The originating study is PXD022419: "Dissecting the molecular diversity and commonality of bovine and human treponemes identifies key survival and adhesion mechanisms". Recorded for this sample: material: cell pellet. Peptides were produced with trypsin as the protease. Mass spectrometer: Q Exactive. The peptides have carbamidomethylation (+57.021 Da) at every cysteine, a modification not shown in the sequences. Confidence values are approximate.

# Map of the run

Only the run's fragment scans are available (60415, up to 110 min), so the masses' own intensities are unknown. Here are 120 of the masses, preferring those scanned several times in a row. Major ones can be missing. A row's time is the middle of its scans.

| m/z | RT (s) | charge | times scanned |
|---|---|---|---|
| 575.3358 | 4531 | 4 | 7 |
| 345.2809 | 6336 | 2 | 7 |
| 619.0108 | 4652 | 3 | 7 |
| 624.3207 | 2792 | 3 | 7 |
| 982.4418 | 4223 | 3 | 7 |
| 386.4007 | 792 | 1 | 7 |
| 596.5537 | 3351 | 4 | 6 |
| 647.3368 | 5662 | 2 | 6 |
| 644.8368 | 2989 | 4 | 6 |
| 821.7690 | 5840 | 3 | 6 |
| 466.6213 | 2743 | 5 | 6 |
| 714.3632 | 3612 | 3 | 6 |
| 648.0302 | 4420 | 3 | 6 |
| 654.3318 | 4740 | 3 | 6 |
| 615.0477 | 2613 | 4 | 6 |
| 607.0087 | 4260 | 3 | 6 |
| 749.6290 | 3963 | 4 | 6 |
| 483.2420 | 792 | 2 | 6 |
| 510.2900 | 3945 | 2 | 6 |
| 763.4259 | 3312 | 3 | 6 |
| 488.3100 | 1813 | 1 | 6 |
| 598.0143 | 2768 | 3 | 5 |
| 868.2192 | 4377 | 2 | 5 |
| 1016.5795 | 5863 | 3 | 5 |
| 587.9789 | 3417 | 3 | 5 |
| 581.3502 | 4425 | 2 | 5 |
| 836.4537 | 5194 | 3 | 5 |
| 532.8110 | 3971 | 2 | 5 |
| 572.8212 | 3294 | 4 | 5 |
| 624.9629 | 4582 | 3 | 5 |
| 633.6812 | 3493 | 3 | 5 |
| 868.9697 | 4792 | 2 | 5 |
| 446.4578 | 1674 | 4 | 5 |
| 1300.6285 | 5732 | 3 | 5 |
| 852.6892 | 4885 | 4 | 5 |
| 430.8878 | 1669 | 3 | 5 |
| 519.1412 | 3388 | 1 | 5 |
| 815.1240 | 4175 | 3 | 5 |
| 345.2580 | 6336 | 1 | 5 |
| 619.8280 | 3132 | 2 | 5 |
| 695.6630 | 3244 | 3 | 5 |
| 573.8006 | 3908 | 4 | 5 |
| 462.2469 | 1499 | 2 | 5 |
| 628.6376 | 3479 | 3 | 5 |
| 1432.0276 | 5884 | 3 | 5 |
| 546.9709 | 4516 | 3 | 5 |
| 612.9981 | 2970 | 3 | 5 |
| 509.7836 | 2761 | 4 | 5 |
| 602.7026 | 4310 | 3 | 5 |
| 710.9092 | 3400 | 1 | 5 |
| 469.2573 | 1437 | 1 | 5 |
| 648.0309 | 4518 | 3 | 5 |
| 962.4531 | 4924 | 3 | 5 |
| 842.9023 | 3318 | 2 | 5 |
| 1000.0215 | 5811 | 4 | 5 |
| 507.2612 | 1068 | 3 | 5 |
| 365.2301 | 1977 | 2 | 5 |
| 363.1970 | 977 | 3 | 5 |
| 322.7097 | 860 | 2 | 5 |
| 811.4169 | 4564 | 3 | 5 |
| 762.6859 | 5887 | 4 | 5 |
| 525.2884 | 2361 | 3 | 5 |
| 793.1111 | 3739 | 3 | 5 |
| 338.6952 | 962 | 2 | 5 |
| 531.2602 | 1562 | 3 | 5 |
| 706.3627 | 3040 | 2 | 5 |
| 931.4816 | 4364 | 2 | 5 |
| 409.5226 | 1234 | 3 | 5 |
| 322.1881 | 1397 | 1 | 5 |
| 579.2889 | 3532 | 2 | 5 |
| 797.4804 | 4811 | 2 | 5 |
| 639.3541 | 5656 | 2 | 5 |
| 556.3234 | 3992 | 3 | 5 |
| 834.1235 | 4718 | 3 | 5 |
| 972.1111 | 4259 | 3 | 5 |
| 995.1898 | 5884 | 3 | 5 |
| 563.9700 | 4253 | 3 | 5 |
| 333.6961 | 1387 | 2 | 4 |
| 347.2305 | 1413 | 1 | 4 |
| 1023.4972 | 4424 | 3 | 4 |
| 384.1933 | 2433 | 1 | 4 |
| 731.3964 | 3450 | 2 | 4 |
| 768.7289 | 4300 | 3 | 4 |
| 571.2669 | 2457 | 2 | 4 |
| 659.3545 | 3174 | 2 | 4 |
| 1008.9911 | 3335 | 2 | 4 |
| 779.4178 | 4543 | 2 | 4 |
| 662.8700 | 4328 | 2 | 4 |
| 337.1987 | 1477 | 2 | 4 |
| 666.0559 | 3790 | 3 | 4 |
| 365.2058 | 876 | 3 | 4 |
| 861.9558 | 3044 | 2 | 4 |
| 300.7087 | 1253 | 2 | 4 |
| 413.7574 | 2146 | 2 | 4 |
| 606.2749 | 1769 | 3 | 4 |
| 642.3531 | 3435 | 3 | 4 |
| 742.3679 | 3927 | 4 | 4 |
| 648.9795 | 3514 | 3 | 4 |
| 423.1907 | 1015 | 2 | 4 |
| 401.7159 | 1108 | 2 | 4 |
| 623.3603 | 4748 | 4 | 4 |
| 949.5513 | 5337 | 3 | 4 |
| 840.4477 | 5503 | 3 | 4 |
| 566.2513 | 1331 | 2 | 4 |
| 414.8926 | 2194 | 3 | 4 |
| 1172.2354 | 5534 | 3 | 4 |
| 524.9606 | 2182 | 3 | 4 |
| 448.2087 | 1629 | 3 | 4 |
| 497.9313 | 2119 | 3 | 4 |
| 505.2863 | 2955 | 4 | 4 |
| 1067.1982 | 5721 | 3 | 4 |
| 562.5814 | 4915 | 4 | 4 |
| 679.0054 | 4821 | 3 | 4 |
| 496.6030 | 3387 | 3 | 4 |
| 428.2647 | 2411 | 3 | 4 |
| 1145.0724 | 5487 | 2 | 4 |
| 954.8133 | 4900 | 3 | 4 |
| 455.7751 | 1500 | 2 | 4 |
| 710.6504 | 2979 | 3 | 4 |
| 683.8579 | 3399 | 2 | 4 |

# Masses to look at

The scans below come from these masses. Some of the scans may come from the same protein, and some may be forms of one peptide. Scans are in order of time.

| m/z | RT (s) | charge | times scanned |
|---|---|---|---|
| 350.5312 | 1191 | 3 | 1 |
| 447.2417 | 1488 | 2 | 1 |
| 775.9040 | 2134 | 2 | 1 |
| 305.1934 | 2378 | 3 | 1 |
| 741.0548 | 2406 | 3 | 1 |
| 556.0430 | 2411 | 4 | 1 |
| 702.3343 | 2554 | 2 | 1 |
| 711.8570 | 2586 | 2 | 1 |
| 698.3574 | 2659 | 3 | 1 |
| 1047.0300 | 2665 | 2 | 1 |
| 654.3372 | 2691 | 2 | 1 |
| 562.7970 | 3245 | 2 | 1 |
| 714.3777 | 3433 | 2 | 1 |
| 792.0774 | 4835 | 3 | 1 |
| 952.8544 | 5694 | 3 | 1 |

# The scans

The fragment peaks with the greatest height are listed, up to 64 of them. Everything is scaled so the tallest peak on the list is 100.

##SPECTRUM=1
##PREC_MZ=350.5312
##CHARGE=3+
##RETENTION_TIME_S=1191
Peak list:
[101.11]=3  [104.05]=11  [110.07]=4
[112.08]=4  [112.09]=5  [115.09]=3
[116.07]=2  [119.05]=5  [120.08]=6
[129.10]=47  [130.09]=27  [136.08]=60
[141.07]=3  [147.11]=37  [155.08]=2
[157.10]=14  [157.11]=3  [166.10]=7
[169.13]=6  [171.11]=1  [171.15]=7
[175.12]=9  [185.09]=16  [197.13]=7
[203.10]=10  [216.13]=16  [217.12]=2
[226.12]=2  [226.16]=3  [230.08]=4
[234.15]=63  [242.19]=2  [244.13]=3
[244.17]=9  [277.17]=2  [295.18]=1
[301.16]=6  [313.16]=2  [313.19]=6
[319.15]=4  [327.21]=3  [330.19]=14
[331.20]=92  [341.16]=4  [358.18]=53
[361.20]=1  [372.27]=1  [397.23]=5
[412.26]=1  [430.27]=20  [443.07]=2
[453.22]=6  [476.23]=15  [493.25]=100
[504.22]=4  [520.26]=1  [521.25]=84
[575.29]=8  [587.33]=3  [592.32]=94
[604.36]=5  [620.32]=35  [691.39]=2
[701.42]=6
Annotation: {"493.25": "a5", "592.32": "a6", "331.20": "y3", "521.25": "b5", "234.15": "y2", "136.08": "immonium Y", "358.18": "b4", "129.10": "y1-H2O", "147.11": "y1", "620.32": "b6", "130.09": "y1-NH3", "430.27": "y4", "185.09": "int. PS", "216.13": "y2-H2O", "157.10": "y3-H2O^2", "330.19": "a4", "197.13": "int. VP", "166.10": "y3^2", "169.13": "int. VP-CO", "301.16": "b3", "313.19": "y3-H2O", "112.09": "immonium R-NH3", "504.22": "b5-NH3", "341.16": "b4-NH3", "101.11": "immonium K", "217.12": "y2-NH3", "412.26": "y4-H2O"}
Peptide candidates:
* RSGGYVVPSK | 0.99
Source protein: DUF4105 domain-containing protein (FUT82_14445, A0AAE6M931, Treponema phagedenis)

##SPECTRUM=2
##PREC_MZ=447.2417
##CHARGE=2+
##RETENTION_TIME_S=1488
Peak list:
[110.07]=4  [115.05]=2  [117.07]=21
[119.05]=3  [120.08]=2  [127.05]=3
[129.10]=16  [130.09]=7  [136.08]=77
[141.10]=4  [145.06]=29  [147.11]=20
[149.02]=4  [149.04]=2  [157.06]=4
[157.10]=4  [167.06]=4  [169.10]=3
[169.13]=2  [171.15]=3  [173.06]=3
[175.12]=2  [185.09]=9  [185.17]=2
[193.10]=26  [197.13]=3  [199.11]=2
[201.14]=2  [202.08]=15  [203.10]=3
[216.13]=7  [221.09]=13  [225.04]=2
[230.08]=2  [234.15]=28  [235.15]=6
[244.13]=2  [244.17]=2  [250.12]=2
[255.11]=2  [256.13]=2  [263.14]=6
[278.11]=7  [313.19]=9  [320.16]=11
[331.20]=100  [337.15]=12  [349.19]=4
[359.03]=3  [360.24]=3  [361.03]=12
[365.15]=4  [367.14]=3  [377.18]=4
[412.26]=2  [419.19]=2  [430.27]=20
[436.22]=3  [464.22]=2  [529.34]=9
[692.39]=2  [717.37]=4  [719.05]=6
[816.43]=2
Compared with scan 1, this peptide measures about 156.10 Da lighter. The peaks in common include scan 1's y1, y2, y3 and y4. Moved by the same mass: that scan's b3 to 145.06 (b2 here), b4 to 202.08 (b3 here), b5 to 365.15 (b4 here), b6 to 464.22 (b5 here).
Annotation: {"331.20": "y3", "136.08": "immonium Y", "145.06": "b2", "234.15": "y2", "193.10": "int. GY-CO", "117.07": "a2", "430.27": "y4", "147.11": "y1", "129.10": "y1-H2O", "202.08": "b3", "221.09": "int. GY", "337.15": "a4", "320.16": "int. GYV", "313.19": "y3-H2O", "529.34": "y5", "185.09": "int. PS", "216.13": "y2-H2O", "130.09": "y1-NH3", "278.11": "int. GGY", "263.14": "int. YV", "235.15": "int. YV-CO", "377.18": "int. GGYV", "365.15": "b4", "157.10": "int. PS-CO", "197.13": "int. VP", "436.22": "a5", "127.05": "b2-H2O", "412.26": "y4-H2O", "115.05": "int. GG", "464.22": "b5", "692.39": "y6", "169.13": "int. VP-CO"}
Peptide candidates:
* SGGYVVPSK | 0.99
Source protein: DUF4105 domain-containing protein (FUT82_14445, A0AAE6M931, Treponema phagedenis)

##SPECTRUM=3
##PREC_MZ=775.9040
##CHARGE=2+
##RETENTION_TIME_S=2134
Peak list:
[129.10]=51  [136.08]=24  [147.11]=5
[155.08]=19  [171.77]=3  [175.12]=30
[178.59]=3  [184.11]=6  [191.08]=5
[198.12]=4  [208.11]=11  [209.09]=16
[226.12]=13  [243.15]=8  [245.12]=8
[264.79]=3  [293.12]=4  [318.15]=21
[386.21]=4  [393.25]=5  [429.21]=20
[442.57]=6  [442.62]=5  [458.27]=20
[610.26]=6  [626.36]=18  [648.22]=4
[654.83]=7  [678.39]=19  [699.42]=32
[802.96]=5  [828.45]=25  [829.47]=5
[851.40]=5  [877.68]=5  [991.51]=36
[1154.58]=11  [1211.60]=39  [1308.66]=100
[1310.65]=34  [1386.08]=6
Annotation: {"1308.66": "y11", "1211.60": "y10", "991.51": "y8", "699.42": "y6", "175.12": "y1", "828.45": "y7", "136.08": "immonium Y", "318.15": "int. PGY", "458.27": "y4", "155.08": "int. PG", "226.12": "b2-NH3", "1154.58": "y9", "245.12": "y2-NH3", "243.15": "b2", "654.83": "y11^2"}
Peptide candidates:
* KNPGYYELQPVSR | 0.99
Source protein: DUF4105 domain-containing protein (FUT82_14445, A0AAE6M931, Treponema phagedenis)

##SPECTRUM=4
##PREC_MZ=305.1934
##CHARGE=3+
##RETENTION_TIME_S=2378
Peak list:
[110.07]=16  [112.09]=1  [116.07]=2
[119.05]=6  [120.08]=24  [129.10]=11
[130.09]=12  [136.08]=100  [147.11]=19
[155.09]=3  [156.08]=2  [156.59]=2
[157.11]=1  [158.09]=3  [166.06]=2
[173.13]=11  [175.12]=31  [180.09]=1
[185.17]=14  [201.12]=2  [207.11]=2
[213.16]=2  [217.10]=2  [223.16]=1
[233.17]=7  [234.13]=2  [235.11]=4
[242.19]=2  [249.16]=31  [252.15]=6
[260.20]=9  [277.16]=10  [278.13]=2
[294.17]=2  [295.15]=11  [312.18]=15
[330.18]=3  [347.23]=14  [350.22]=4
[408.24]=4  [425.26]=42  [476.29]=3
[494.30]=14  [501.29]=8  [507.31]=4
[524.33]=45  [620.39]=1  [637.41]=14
Annotation: {"136.08": "immonium Y", "524.33": "y4", "425.26": "y3", "175.12": "y1", "249.16": "a2", "110.07": "immonium H", "312.18": "y2", "637.41": "y5", "185.17": "int. LV-CO", "295.15": "y2-NH3", "277.16": "b2", "408.24": "y3-NH3", "350.22": "int. VLH", "507.31": "y4-NH3", "158.09": "y1-NH3", "213.16": "int. LV", "294.17": "y2-H2O", "156.59": "y2^2", "112.09": "immonium R-NH3", "157.11": "y1-H2O", "620.39": "y5-NH3"}
Peptide candidates:
* LYLVLHR | 0.99
Source protein: DUF4105 domain-containing protein (FUT82_14445, A0AAE6M931, Treponema phagedenis)

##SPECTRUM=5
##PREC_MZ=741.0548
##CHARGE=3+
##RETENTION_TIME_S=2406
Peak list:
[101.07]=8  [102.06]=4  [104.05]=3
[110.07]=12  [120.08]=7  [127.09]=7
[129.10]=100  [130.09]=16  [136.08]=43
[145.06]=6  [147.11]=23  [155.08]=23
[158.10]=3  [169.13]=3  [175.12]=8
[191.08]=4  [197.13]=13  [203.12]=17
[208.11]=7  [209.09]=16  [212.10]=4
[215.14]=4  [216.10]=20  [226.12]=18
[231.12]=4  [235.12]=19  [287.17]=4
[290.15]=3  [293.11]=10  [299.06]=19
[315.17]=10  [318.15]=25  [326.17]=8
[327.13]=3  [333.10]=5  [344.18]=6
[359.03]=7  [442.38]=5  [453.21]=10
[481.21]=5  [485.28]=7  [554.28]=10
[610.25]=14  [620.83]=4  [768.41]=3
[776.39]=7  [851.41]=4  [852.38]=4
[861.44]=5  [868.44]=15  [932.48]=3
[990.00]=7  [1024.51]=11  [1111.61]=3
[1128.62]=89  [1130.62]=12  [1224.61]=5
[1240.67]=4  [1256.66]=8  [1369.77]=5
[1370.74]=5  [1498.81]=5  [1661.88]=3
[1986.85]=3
Compared with scan 3, this peptide measures about 670.35 Da heavier. Shifted by that mass, divided by the ion's charge: scan 3's y4 to 1128.62 (y11 here), y6 to 1369.77 (y13 here), y7 to 1498.81 (y14 here), y8 to 1661.88 (y15 here), y11^2 to 990.00 (y18^2 here).
Annotation: {"129.10": "y1-H2O", "1128.62": "y11", "136.08": "immonium Y", "318.15": "int. PGY", "147.11": "y1", "226.12": "b2-NH3", "130.09": "y1-NH3", "610.25": "int. PGYYE", "1256.66": "y12", "101.07": "immonium Q", "990.00": "y18^2", "1498.81": "y14", "1369.77": "y13", "102.06": "immonium E", "852.38": "b7", "1661.88": "y15", "104.05": "immonium M", "1111.61": "y11-NH3", "932.48": "y9"}
Peptide candidates:
* KNPGYYELQPVSRPAGMSVK | 0.90
Source protein: DUF4105 domain-containing protein (FUT82_14445, A0AAE6M931, Treponema phagedenis)
Another precursor seems to contribute: SGAVIPHVYAAGEVTGGVHGANR, 3+, precursor 740.39. Ions: b2 145.06, y1 175.12, b3 216.10, b4 315.17, y5 554.28, y9 868.44, y13 1224.61

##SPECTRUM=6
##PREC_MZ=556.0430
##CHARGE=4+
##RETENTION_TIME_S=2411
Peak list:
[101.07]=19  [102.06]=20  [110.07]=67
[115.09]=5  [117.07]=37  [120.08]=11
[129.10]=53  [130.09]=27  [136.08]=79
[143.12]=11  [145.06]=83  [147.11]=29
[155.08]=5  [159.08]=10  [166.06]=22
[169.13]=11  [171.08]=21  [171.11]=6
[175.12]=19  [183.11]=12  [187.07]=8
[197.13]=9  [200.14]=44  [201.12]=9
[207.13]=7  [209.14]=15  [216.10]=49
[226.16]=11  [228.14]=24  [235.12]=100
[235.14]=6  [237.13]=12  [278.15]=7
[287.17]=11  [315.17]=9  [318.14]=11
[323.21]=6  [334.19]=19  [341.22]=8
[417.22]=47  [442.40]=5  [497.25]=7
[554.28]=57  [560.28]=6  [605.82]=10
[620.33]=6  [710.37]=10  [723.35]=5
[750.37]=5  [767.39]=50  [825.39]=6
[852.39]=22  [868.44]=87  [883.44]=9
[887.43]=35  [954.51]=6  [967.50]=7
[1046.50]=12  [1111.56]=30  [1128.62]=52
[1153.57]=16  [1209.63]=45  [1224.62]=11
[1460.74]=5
Same neutral mass as scan 5, at another charge and at about the same time. Shared peaks include that scan's b7, y1 and y11.
Annotation: {"136.08": "immonium Y", "129.10": "y1-H2O", "1128.62": "y11", "147.11": "y1", "130.09": "y1-NH3", "852.39": "b7", "102.06": "immonium E", "101.07": "immonium Q", "560.28": "b5", "620.33": "y12-NH3^2", "723.35": "b6"}
Peptide candidates:
* KNPGYYELQPVSRPAGMSVK | 0.90
Source protein: DUF4105 domain-containing protein (FUT82_14445, A0AAE6M931, Treponema phagedenis)
Another precursor seems to contribute: SGAVIPHVYAAGEVTGGVHGANR, 4+, precursor 555.54. Ions: b2 145.06, y1 175.12, b3 216.10, b4 315.17, y4 417.22, y5 554.28, y7 710.37, y8 767.39, y9 868.44, y12 1153.57, y13 1224.62

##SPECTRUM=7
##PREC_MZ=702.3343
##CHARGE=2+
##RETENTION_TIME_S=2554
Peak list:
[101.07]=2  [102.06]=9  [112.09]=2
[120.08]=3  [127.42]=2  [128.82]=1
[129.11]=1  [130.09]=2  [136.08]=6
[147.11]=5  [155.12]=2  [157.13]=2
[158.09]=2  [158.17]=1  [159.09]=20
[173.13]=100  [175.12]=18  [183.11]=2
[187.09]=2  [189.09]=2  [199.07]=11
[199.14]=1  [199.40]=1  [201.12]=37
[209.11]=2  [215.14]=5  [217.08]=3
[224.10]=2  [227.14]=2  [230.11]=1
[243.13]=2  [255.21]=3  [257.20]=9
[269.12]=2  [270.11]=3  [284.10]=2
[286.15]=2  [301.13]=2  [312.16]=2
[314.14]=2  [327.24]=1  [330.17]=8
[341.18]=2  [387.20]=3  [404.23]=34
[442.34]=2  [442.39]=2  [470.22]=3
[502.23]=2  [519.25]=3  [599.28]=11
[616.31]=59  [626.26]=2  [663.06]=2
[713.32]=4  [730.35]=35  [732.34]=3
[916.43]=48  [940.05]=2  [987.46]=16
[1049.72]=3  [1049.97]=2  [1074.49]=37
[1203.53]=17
Annotation: {"173.13": "a2", "616.31": "y5", "916.43": "y7", "1074.49": "y9", "201.12": "b2", "730.35": "y6", "404.23": "y3", "159.09": "immonium W", "175.12": "y1", "1203.53": "y10", "987.46": "y8", "199.07": "int. ES-H2O", "599.28": "y5-NH3", "102.06": "immonium E", "330.17": "b3", "215.14": "int. LE-CO", "713.32": "y6-NH3", "217.08": "int. ES", "470.22": "b5-H2O", "519.25": "y4", "387.20": "y3-NH3", "301.13": "int. WN", "286.15": "y2-NH3", "502.23": "y4-NH3", "112.09": "immonium R-NH3", "312.16": "b3-H2O", "314.14": "int. PDT", "158.09": "y1-NH3", "101.07": "immonium Q", "243.13": "int. LE", "189.09": "int. ES-CO", "183.11": "b2-H2O", "230.11": "int. TQ"}
Peptide candidates:
* SLESAWNPDTQR | 0.99
Source protein: S-adenosylmethionine:tRNA ribosyltransferase-isomerase (queA, A0A0B7GQ30, Treponema phagedenis)

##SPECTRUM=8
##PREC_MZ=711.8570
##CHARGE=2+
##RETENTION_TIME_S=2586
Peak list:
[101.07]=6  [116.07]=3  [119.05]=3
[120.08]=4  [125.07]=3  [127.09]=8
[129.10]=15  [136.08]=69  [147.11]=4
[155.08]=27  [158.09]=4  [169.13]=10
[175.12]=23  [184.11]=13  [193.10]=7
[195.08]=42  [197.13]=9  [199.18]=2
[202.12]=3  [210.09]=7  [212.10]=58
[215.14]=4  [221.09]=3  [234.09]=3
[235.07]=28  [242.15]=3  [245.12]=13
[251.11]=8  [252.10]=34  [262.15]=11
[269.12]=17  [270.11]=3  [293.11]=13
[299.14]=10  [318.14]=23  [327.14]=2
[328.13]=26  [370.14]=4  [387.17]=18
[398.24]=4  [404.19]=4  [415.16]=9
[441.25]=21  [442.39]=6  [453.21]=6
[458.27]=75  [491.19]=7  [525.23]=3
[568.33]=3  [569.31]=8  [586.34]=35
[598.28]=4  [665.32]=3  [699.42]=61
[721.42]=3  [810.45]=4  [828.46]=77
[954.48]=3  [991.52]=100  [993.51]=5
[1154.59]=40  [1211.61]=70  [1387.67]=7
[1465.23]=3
Against scan 3, the neutral mass is about 128.09 Da lighter. The peaks in common include that scan's y1, y4, y6, y7, y8, y9 and y10.
Annotation: {"991.52": "y8", "828.46": "y7", "458.27": "y4", "1211.61": "y10", "136.08": "immonium Y", "699.42": "y6", "212.10": "b2", "195.08": "b2-NH3", "1154.59": "y9", "586.34": "y5", "252.10": "b3-NH3", "155.08": "int. PG", "318.14": "int. PGY", "175.12": "y1", "441.25": "y4-NH3", "269.12": "b3", "184.11": "a2", "293.11": "int. YE", "245.12": "y2-NH3", "262.15": "y2", "299.14": "int. YY-CO", "169.13": "int. PV-CO", "197.13": "int. PV", "415.16": "b4-NH3", "569.31": "y5-NH3", "127.09": "int. PG-CO", "251.11": "b3-H2O", "193.10": "int. GY-CO", "101.07": "immonium Q", "810.45": "y7-H2O", "158.09": "y1-NH3", "242.15": "int. LQ", "221.09": "int. GY", "327.14": "int. YY"}
Peptide candidates:
* NPGYYELQPVSR | 0.99
Source protein: DUF4105 domain-containing protein (FUT82_14445, A0AAE6M931, Treponema phagedenis)

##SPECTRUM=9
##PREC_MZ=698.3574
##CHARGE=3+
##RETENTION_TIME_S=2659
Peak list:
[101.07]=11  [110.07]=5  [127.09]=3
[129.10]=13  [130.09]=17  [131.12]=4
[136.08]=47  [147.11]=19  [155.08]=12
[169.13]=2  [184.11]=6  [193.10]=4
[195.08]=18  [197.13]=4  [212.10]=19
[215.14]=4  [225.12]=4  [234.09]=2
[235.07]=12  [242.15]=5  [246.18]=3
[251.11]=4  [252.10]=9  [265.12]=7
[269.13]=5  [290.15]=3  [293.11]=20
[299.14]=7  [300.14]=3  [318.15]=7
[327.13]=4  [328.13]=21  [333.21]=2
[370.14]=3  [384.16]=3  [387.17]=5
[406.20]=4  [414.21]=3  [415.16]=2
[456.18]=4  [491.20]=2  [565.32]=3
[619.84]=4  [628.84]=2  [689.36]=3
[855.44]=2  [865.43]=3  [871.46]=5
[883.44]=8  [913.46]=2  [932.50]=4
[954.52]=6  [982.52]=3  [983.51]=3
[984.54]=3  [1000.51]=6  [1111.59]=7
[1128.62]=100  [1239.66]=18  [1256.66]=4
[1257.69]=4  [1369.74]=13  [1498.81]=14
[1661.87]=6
Relative to scan 5, this peptide measures about 128.09 Da lighter. The peaks in common include scan 5's y1, y9, y11, y14 and y15.
Annotation: {"1128.62": "y11", "136.08": "immonium Y", "293.11": "int. YE", "212.10": "b2", "147.11": "y1", "1239.66": "y12-NH3", "195.08": "b2-NH3", "130.09": "y1-NH3", "1498.81": "y14", "129.10": "y1-H2O", "155.08": "int. PG", "101.07": "immonium Q", "252.10": "b3-NH3", "299.14": "int. YY-CO", "1111.59": "y11-NH3", "265.12": "int. YE-CO", "318.15": "int. PGY", "1661.87": "y15", "184.11": "a2", "269.13": "b3", "242.15": "int. LQ", "932.50": "y9", "251.11": "b3-H2O", "619.84": "y12-H2O^2", "456.18": "int. YYE", "197.13": "int. PV", "406.20": "int. YEL", "327.13": "int. YY", "246.18": "y2", "384.16": "int. GYY", "127.09": "int. PG-CO", "689.36": "y7", "169.13": "int. PV-CO", "415.16": "b4-NH3", "333.21": "y3", "628.84": "y12^2"}
Peptide candidates:
* NPGYYELQPVSRPAGMSVK | 0.99
Source protein: DUF4105 domain-containing protein (FUT82_14445, A0AAE6M931, Treponema phagedenis)

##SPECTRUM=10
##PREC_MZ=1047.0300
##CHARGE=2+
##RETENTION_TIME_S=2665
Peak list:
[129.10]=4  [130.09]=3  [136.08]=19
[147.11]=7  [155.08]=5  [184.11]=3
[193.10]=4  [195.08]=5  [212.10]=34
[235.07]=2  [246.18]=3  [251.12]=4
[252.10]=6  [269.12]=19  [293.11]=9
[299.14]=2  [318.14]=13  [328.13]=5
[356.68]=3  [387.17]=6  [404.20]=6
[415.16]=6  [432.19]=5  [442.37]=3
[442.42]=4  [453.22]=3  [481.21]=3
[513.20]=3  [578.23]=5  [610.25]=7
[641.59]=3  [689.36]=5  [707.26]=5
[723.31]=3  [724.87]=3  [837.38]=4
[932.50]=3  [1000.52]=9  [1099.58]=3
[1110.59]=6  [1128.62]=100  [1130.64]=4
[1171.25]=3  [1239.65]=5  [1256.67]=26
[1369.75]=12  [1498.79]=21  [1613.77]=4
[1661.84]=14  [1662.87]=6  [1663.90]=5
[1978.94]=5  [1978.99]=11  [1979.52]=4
The same neutral mass as scan 9, in a different charge state and at about the same time. The peaks in common include scan 9's b3, y1, y2, y7, y9, y11, y14 and y15.
Annotation: {"1128.62": "y11", "212.10": "b2", "1256.67": "y12", "1498.79": "y14", "136.08": "immonium Y", "269.12": "b3", "1661.84": "y15", "318.14": "int. PGY", "1369.75": "y13", "1978.99": "y18", "293.11": "int. YE", "147.11": "y1", "610.25": "int. PGYYE", "252.10": "b3-NH3", "404.20": "a4", "415.16": "b4-NH3", "1110.59": "y11-H2O", "1239.65": "y12-NH3", "578.23": "b5-NH3", "195.08": "b2-NH3", "689.36": "y7", "707.26": "b6-NH3", "155.08": "int. PG", "432.19": "b4", "837.38": "b7", "129.10": "y1-H2O", "251.12": "b3-H2O", "932.50": "y9", "246.18": "y2", "513.20": "int. GYYE", "184.11": "a2", "130.09": "y1-NH3"}
Peptide candidates:
* NPGYYELQPVSRPAGMSVK | 0.99
Source protein: DUF4105 domain-containing protein (FUT82_14445, A0AAE6M931, Treponema phagedenis)

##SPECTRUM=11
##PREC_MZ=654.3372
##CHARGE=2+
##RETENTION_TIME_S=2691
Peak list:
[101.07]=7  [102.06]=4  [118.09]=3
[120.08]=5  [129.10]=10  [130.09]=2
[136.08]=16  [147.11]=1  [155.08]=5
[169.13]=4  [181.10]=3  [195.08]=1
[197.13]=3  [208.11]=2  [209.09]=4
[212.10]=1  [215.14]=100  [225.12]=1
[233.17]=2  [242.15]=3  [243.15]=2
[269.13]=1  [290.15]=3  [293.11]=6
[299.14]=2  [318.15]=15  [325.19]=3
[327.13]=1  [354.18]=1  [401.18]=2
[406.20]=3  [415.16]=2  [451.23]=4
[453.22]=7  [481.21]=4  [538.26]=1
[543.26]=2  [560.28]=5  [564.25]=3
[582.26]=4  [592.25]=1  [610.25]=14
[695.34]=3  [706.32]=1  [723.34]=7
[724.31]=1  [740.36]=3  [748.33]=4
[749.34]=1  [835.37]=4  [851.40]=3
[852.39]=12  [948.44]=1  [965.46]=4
Relative to scan 6, this peptide measures about 913.48 Da lighter. Recurring here: scan 6's b5, b6 and b7. Shifted by that mass: that scan's y11 to 215.14 (y2 here).
Annotation: {"215.14": "y2", "136.08": "immonium Y", "318.15": "int. PGY", "610.25": "int. PGYYE", "852.39": "b7", "101.07": "immonium Q", "723.34": "b6", "293.11": "int. YE", "560.28": "b5", "155.08": "int. PG", "102.06": "immonium E", "481.21": "int. PGYY", "835.37": "b7-NH3", "965.46": "b8", "325.19": "y3-H2O", "242.15": "int. LQ", "406.20": "int. YEL", "118.09": "y1", "197.13": "y2-H2O", "299.14": "int. YY-CO", "543.26": "b5-NH3", "243.15": "b2", "269.13": "int. NPG", "327.13": "int. YY", "538.26": "b9-H2O^2", "212.10": "int. NP", "948.44": "b8-NH3", "706.32": "b6-NH3"}
Peptide candidates:
* KNPGYYELQPV | 0.99
Source protein: DUF4105 domain-containing protein (FUT82_14445, A0AAE6M931, Treponema phagedenis)

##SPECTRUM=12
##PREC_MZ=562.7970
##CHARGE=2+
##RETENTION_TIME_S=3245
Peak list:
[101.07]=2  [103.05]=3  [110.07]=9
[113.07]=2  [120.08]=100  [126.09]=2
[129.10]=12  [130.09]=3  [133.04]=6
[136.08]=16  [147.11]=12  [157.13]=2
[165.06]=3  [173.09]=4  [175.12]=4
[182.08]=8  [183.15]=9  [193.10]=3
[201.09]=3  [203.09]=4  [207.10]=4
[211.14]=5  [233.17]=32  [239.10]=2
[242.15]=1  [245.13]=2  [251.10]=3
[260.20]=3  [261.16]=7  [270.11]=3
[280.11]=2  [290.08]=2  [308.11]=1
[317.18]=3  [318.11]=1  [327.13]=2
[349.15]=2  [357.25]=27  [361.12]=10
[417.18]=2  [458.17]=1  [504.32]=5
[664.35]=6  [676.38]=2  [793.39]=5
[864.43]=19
Annotation: {"120.08": "immonium F", "233.17": "a2", "357.25": "y3", "864.43": "y7", "147.11": "y1", "129.10": "y1-H2O", "361.12": "int. AEC", "183.15": "int. PI-CO", "261.16": "b2", "133.04": "immonium C(cam)", "664.35": "y5", "504.32": "y4", "793.39": "y6", "211.14": "int. PI", "173.09": "int. AE-CO", "130.09": "y1-NH3", "201.09": "int. AE", "260.20": "y2", "280.11": "int. CF-CO", "245.13": "int. FP", "290.08": "int. EC", "308.11": "int. CF"}
Peptide candidates:
* FLAECFPIK | 0.99
Source protein: Putative YigZ family protein (TPHV1_50114, A0A0B7GW02, Treponema phagedenis)

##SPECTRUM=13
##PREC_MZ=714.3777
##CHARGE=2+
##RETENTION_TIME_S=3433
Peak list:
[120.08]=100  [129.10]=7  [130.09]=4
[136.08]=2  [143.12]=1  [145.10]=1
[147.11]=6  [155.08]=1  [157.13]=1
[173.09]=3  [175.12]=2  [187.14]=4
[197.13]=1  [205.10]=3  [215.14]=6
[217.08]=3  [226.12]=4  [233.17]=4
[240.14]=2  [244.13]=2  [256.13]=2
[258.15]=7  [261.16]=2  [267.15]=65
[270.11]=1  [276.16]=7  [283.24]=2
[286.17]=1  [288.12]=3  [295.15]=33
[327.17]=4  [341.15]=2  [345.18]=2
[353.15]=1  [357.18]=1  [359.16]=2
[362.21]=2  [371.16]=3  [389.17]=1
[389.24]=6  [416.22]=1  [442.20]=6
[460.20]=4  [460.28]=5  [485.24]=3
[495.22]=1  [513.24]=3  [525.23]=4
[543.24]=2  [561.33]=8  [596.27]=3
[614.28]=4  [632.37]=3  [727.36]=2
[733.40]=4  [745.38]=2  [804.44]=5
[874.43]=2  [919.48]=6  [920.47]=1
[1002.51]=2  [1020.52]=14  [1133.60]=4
Annotation: {"120.08": "immonium F", "267.15": "a2", "295.15": "b2", "1020.52": "y10", "561.33": "y5", "276.16": "y2", "129.10": "y1-H2O", "258.15": "y2-H2O", "147.11": "y1", "215.14": "int. IT", "389.24": "y3", "919.48": "y9", "460.28": "y4", "804.44": "y8", "733.40": "y7", "130.09": "y1-NH3", "187.14": "int. IT-CO", "233.17": "int. FI-CO", "226.12": "int. ATA-H2O", "1133.60": "y11", "288.12": "int. TDA", "217.08": "int. TD", "173.09": "int. AT", "632.37": "y6", "345.18": "int. ATAT", "1002.51": "y10-H2O", "244.13": "int. ATA", "359.16": "int. DATA", "362.21": "int. FIT", "261.16": "int. FI", "155.08": "int. AT-H2O", "389.17": "int. TDAT", "270.11": "int. TDA-H2O", "197.13": "int. IT-H2O", "145.10": "int. AT-CO"}
Peptide candidates:
* FFITDATATAIEK | 0.99
Source protein: S-adenosylmethionine:tRNA ribosyltransferase-isomerase (queA, A0A0B7GQ30, Treponema phagedenis)

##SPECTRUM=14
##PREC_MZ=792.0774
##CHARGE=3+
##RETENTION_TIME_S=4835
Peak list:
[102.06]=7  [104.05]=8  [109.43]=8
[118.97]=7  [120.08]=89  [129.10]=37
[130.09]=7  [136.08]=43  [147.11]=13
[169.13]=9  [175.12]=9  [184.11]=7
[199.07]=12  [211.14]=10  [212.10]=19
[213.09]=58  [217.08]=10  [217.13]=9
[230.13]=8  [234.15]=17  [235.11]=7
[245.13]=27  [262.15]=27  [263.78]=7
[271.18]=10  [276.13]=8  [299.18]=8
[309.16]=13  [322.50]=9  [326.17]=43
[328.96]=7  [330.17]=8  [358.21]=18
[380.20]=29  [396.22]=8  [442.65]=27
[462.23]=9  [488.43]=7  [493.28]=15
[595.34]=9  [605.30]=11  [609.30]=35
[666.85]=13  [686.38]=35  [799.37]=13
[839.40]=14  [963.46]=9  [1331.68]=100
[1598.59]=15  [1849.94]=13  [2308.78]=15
Annotation: {"1331.68": "y12", "120.08": "immonium F", "326.17": "int. LPD", "129.10": "y1-H2O", "609.30": "y5", "380.20": "int. PPNA", "234.15": "y2", "839.40": "y7", "147.11": "y1", "309.16": "int. PPN", "799.37": "b7-H2O", "605.30": "b5", "462.23": "y4", "276.13": "b2", "396.22": "int. PNAL", "104.05": "immonium M", "102.06": "immonium E", "130.09": "y1-NH3"}
Peptide candidates:
* QFSELPDILPPNALMVFNNSK | 0.90
Source protein: S-adenosylmethionine:tRNA ribosyltransferase-isomerase (queA, A0A0B7GQ30, Treponema phagedenis)

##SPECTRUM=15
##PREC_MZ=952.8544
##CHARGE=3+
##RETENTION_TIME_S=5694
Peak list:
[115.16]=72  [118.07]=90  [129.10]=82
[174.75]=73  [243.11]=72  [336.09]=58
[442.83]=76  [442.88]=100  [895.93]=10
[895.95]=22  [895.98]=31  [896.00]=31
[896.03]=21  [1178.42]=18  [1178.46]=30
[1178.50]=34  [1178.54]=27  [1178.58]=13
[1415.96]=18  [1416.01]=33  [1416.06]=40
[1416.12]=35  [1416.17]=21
Annotation: no ion series assigned
Peptide candidates: unidentified

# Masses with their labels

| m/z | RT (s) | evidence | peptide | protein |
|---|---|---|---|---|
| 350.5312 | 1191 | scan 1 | RSGGYVVPSK | DUF4105 domain-containing protein (A0AAE6M931) |
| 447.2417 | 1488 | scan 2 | SGGYVVPSK | DUF4105 domain-containing protein (A0AAE6M931) |
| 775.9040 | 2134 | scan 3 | KNPGYYELQPVSR | DUF4105 domain-containing protein (A0AAE6M931) |
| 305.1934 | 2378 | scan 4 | LYLVLHR | DUF4105 domain-containing protein (A0AAE6M931) |
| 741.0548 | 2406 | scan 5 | KNPGYYELQPVSRPAGMSVK | DUF4105 domain-containing protein (A0AAE6M931) |
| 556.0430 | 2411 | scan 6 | KNPGYYELQPVSRPAGMSVK | DUF4105 domain-containing protein (A0AAE6M931) |
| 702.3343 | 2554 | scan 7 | SLESAWNPDTQR | queA |
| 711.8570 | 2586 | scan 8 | NPGYYELQPVSR | DUF4105 domain-containing protein (A0AAE6M931) |
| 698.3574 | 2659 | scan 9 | NPGYYELQPVSRPAGMSVK | DUF4105 domain-containing protein (A0AAE6M931) |
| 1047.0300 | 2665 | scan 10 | NPGYYELQPVSRPAGMSVK | DUF4105 domain-containing protein (A0AAE6M931) |
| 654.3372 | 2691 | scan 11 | KNPGYYELQPV | DUF4105 domain-containing protein (A0AAE6M931) |
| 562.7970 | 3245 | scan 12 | FLAECFPIK | Putative YigZ family protein (A0A0B7GW02) |
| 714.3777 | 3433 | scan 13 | FFITDATATAIEK | queA |
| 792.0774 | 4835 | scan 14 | QFSELPDILPPNALMVFNNSK | queA |
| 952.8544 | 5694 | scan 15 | not assigned | - |

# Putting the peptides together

- Scans 1, 2, 3, 4, 5, 6, 8, 9, 10 and 11: 8 peptides of DUF4105 domain-containing protein (FUT82_14445, A0AAE6M931, Treponema phagedenis). These scans cover residues 116-135, 155-161 and 173-182 of its 193 residues.
- Scans 7, 13 and 14: 3 peptides of S-adenosylmethionine:tRNA ribosyltransferase-isomerase (queA, A0A0B7GQ30, Treponema phagedenis). These scans cover residues 42-62, 235-247 and 265-276 of its 348 residues.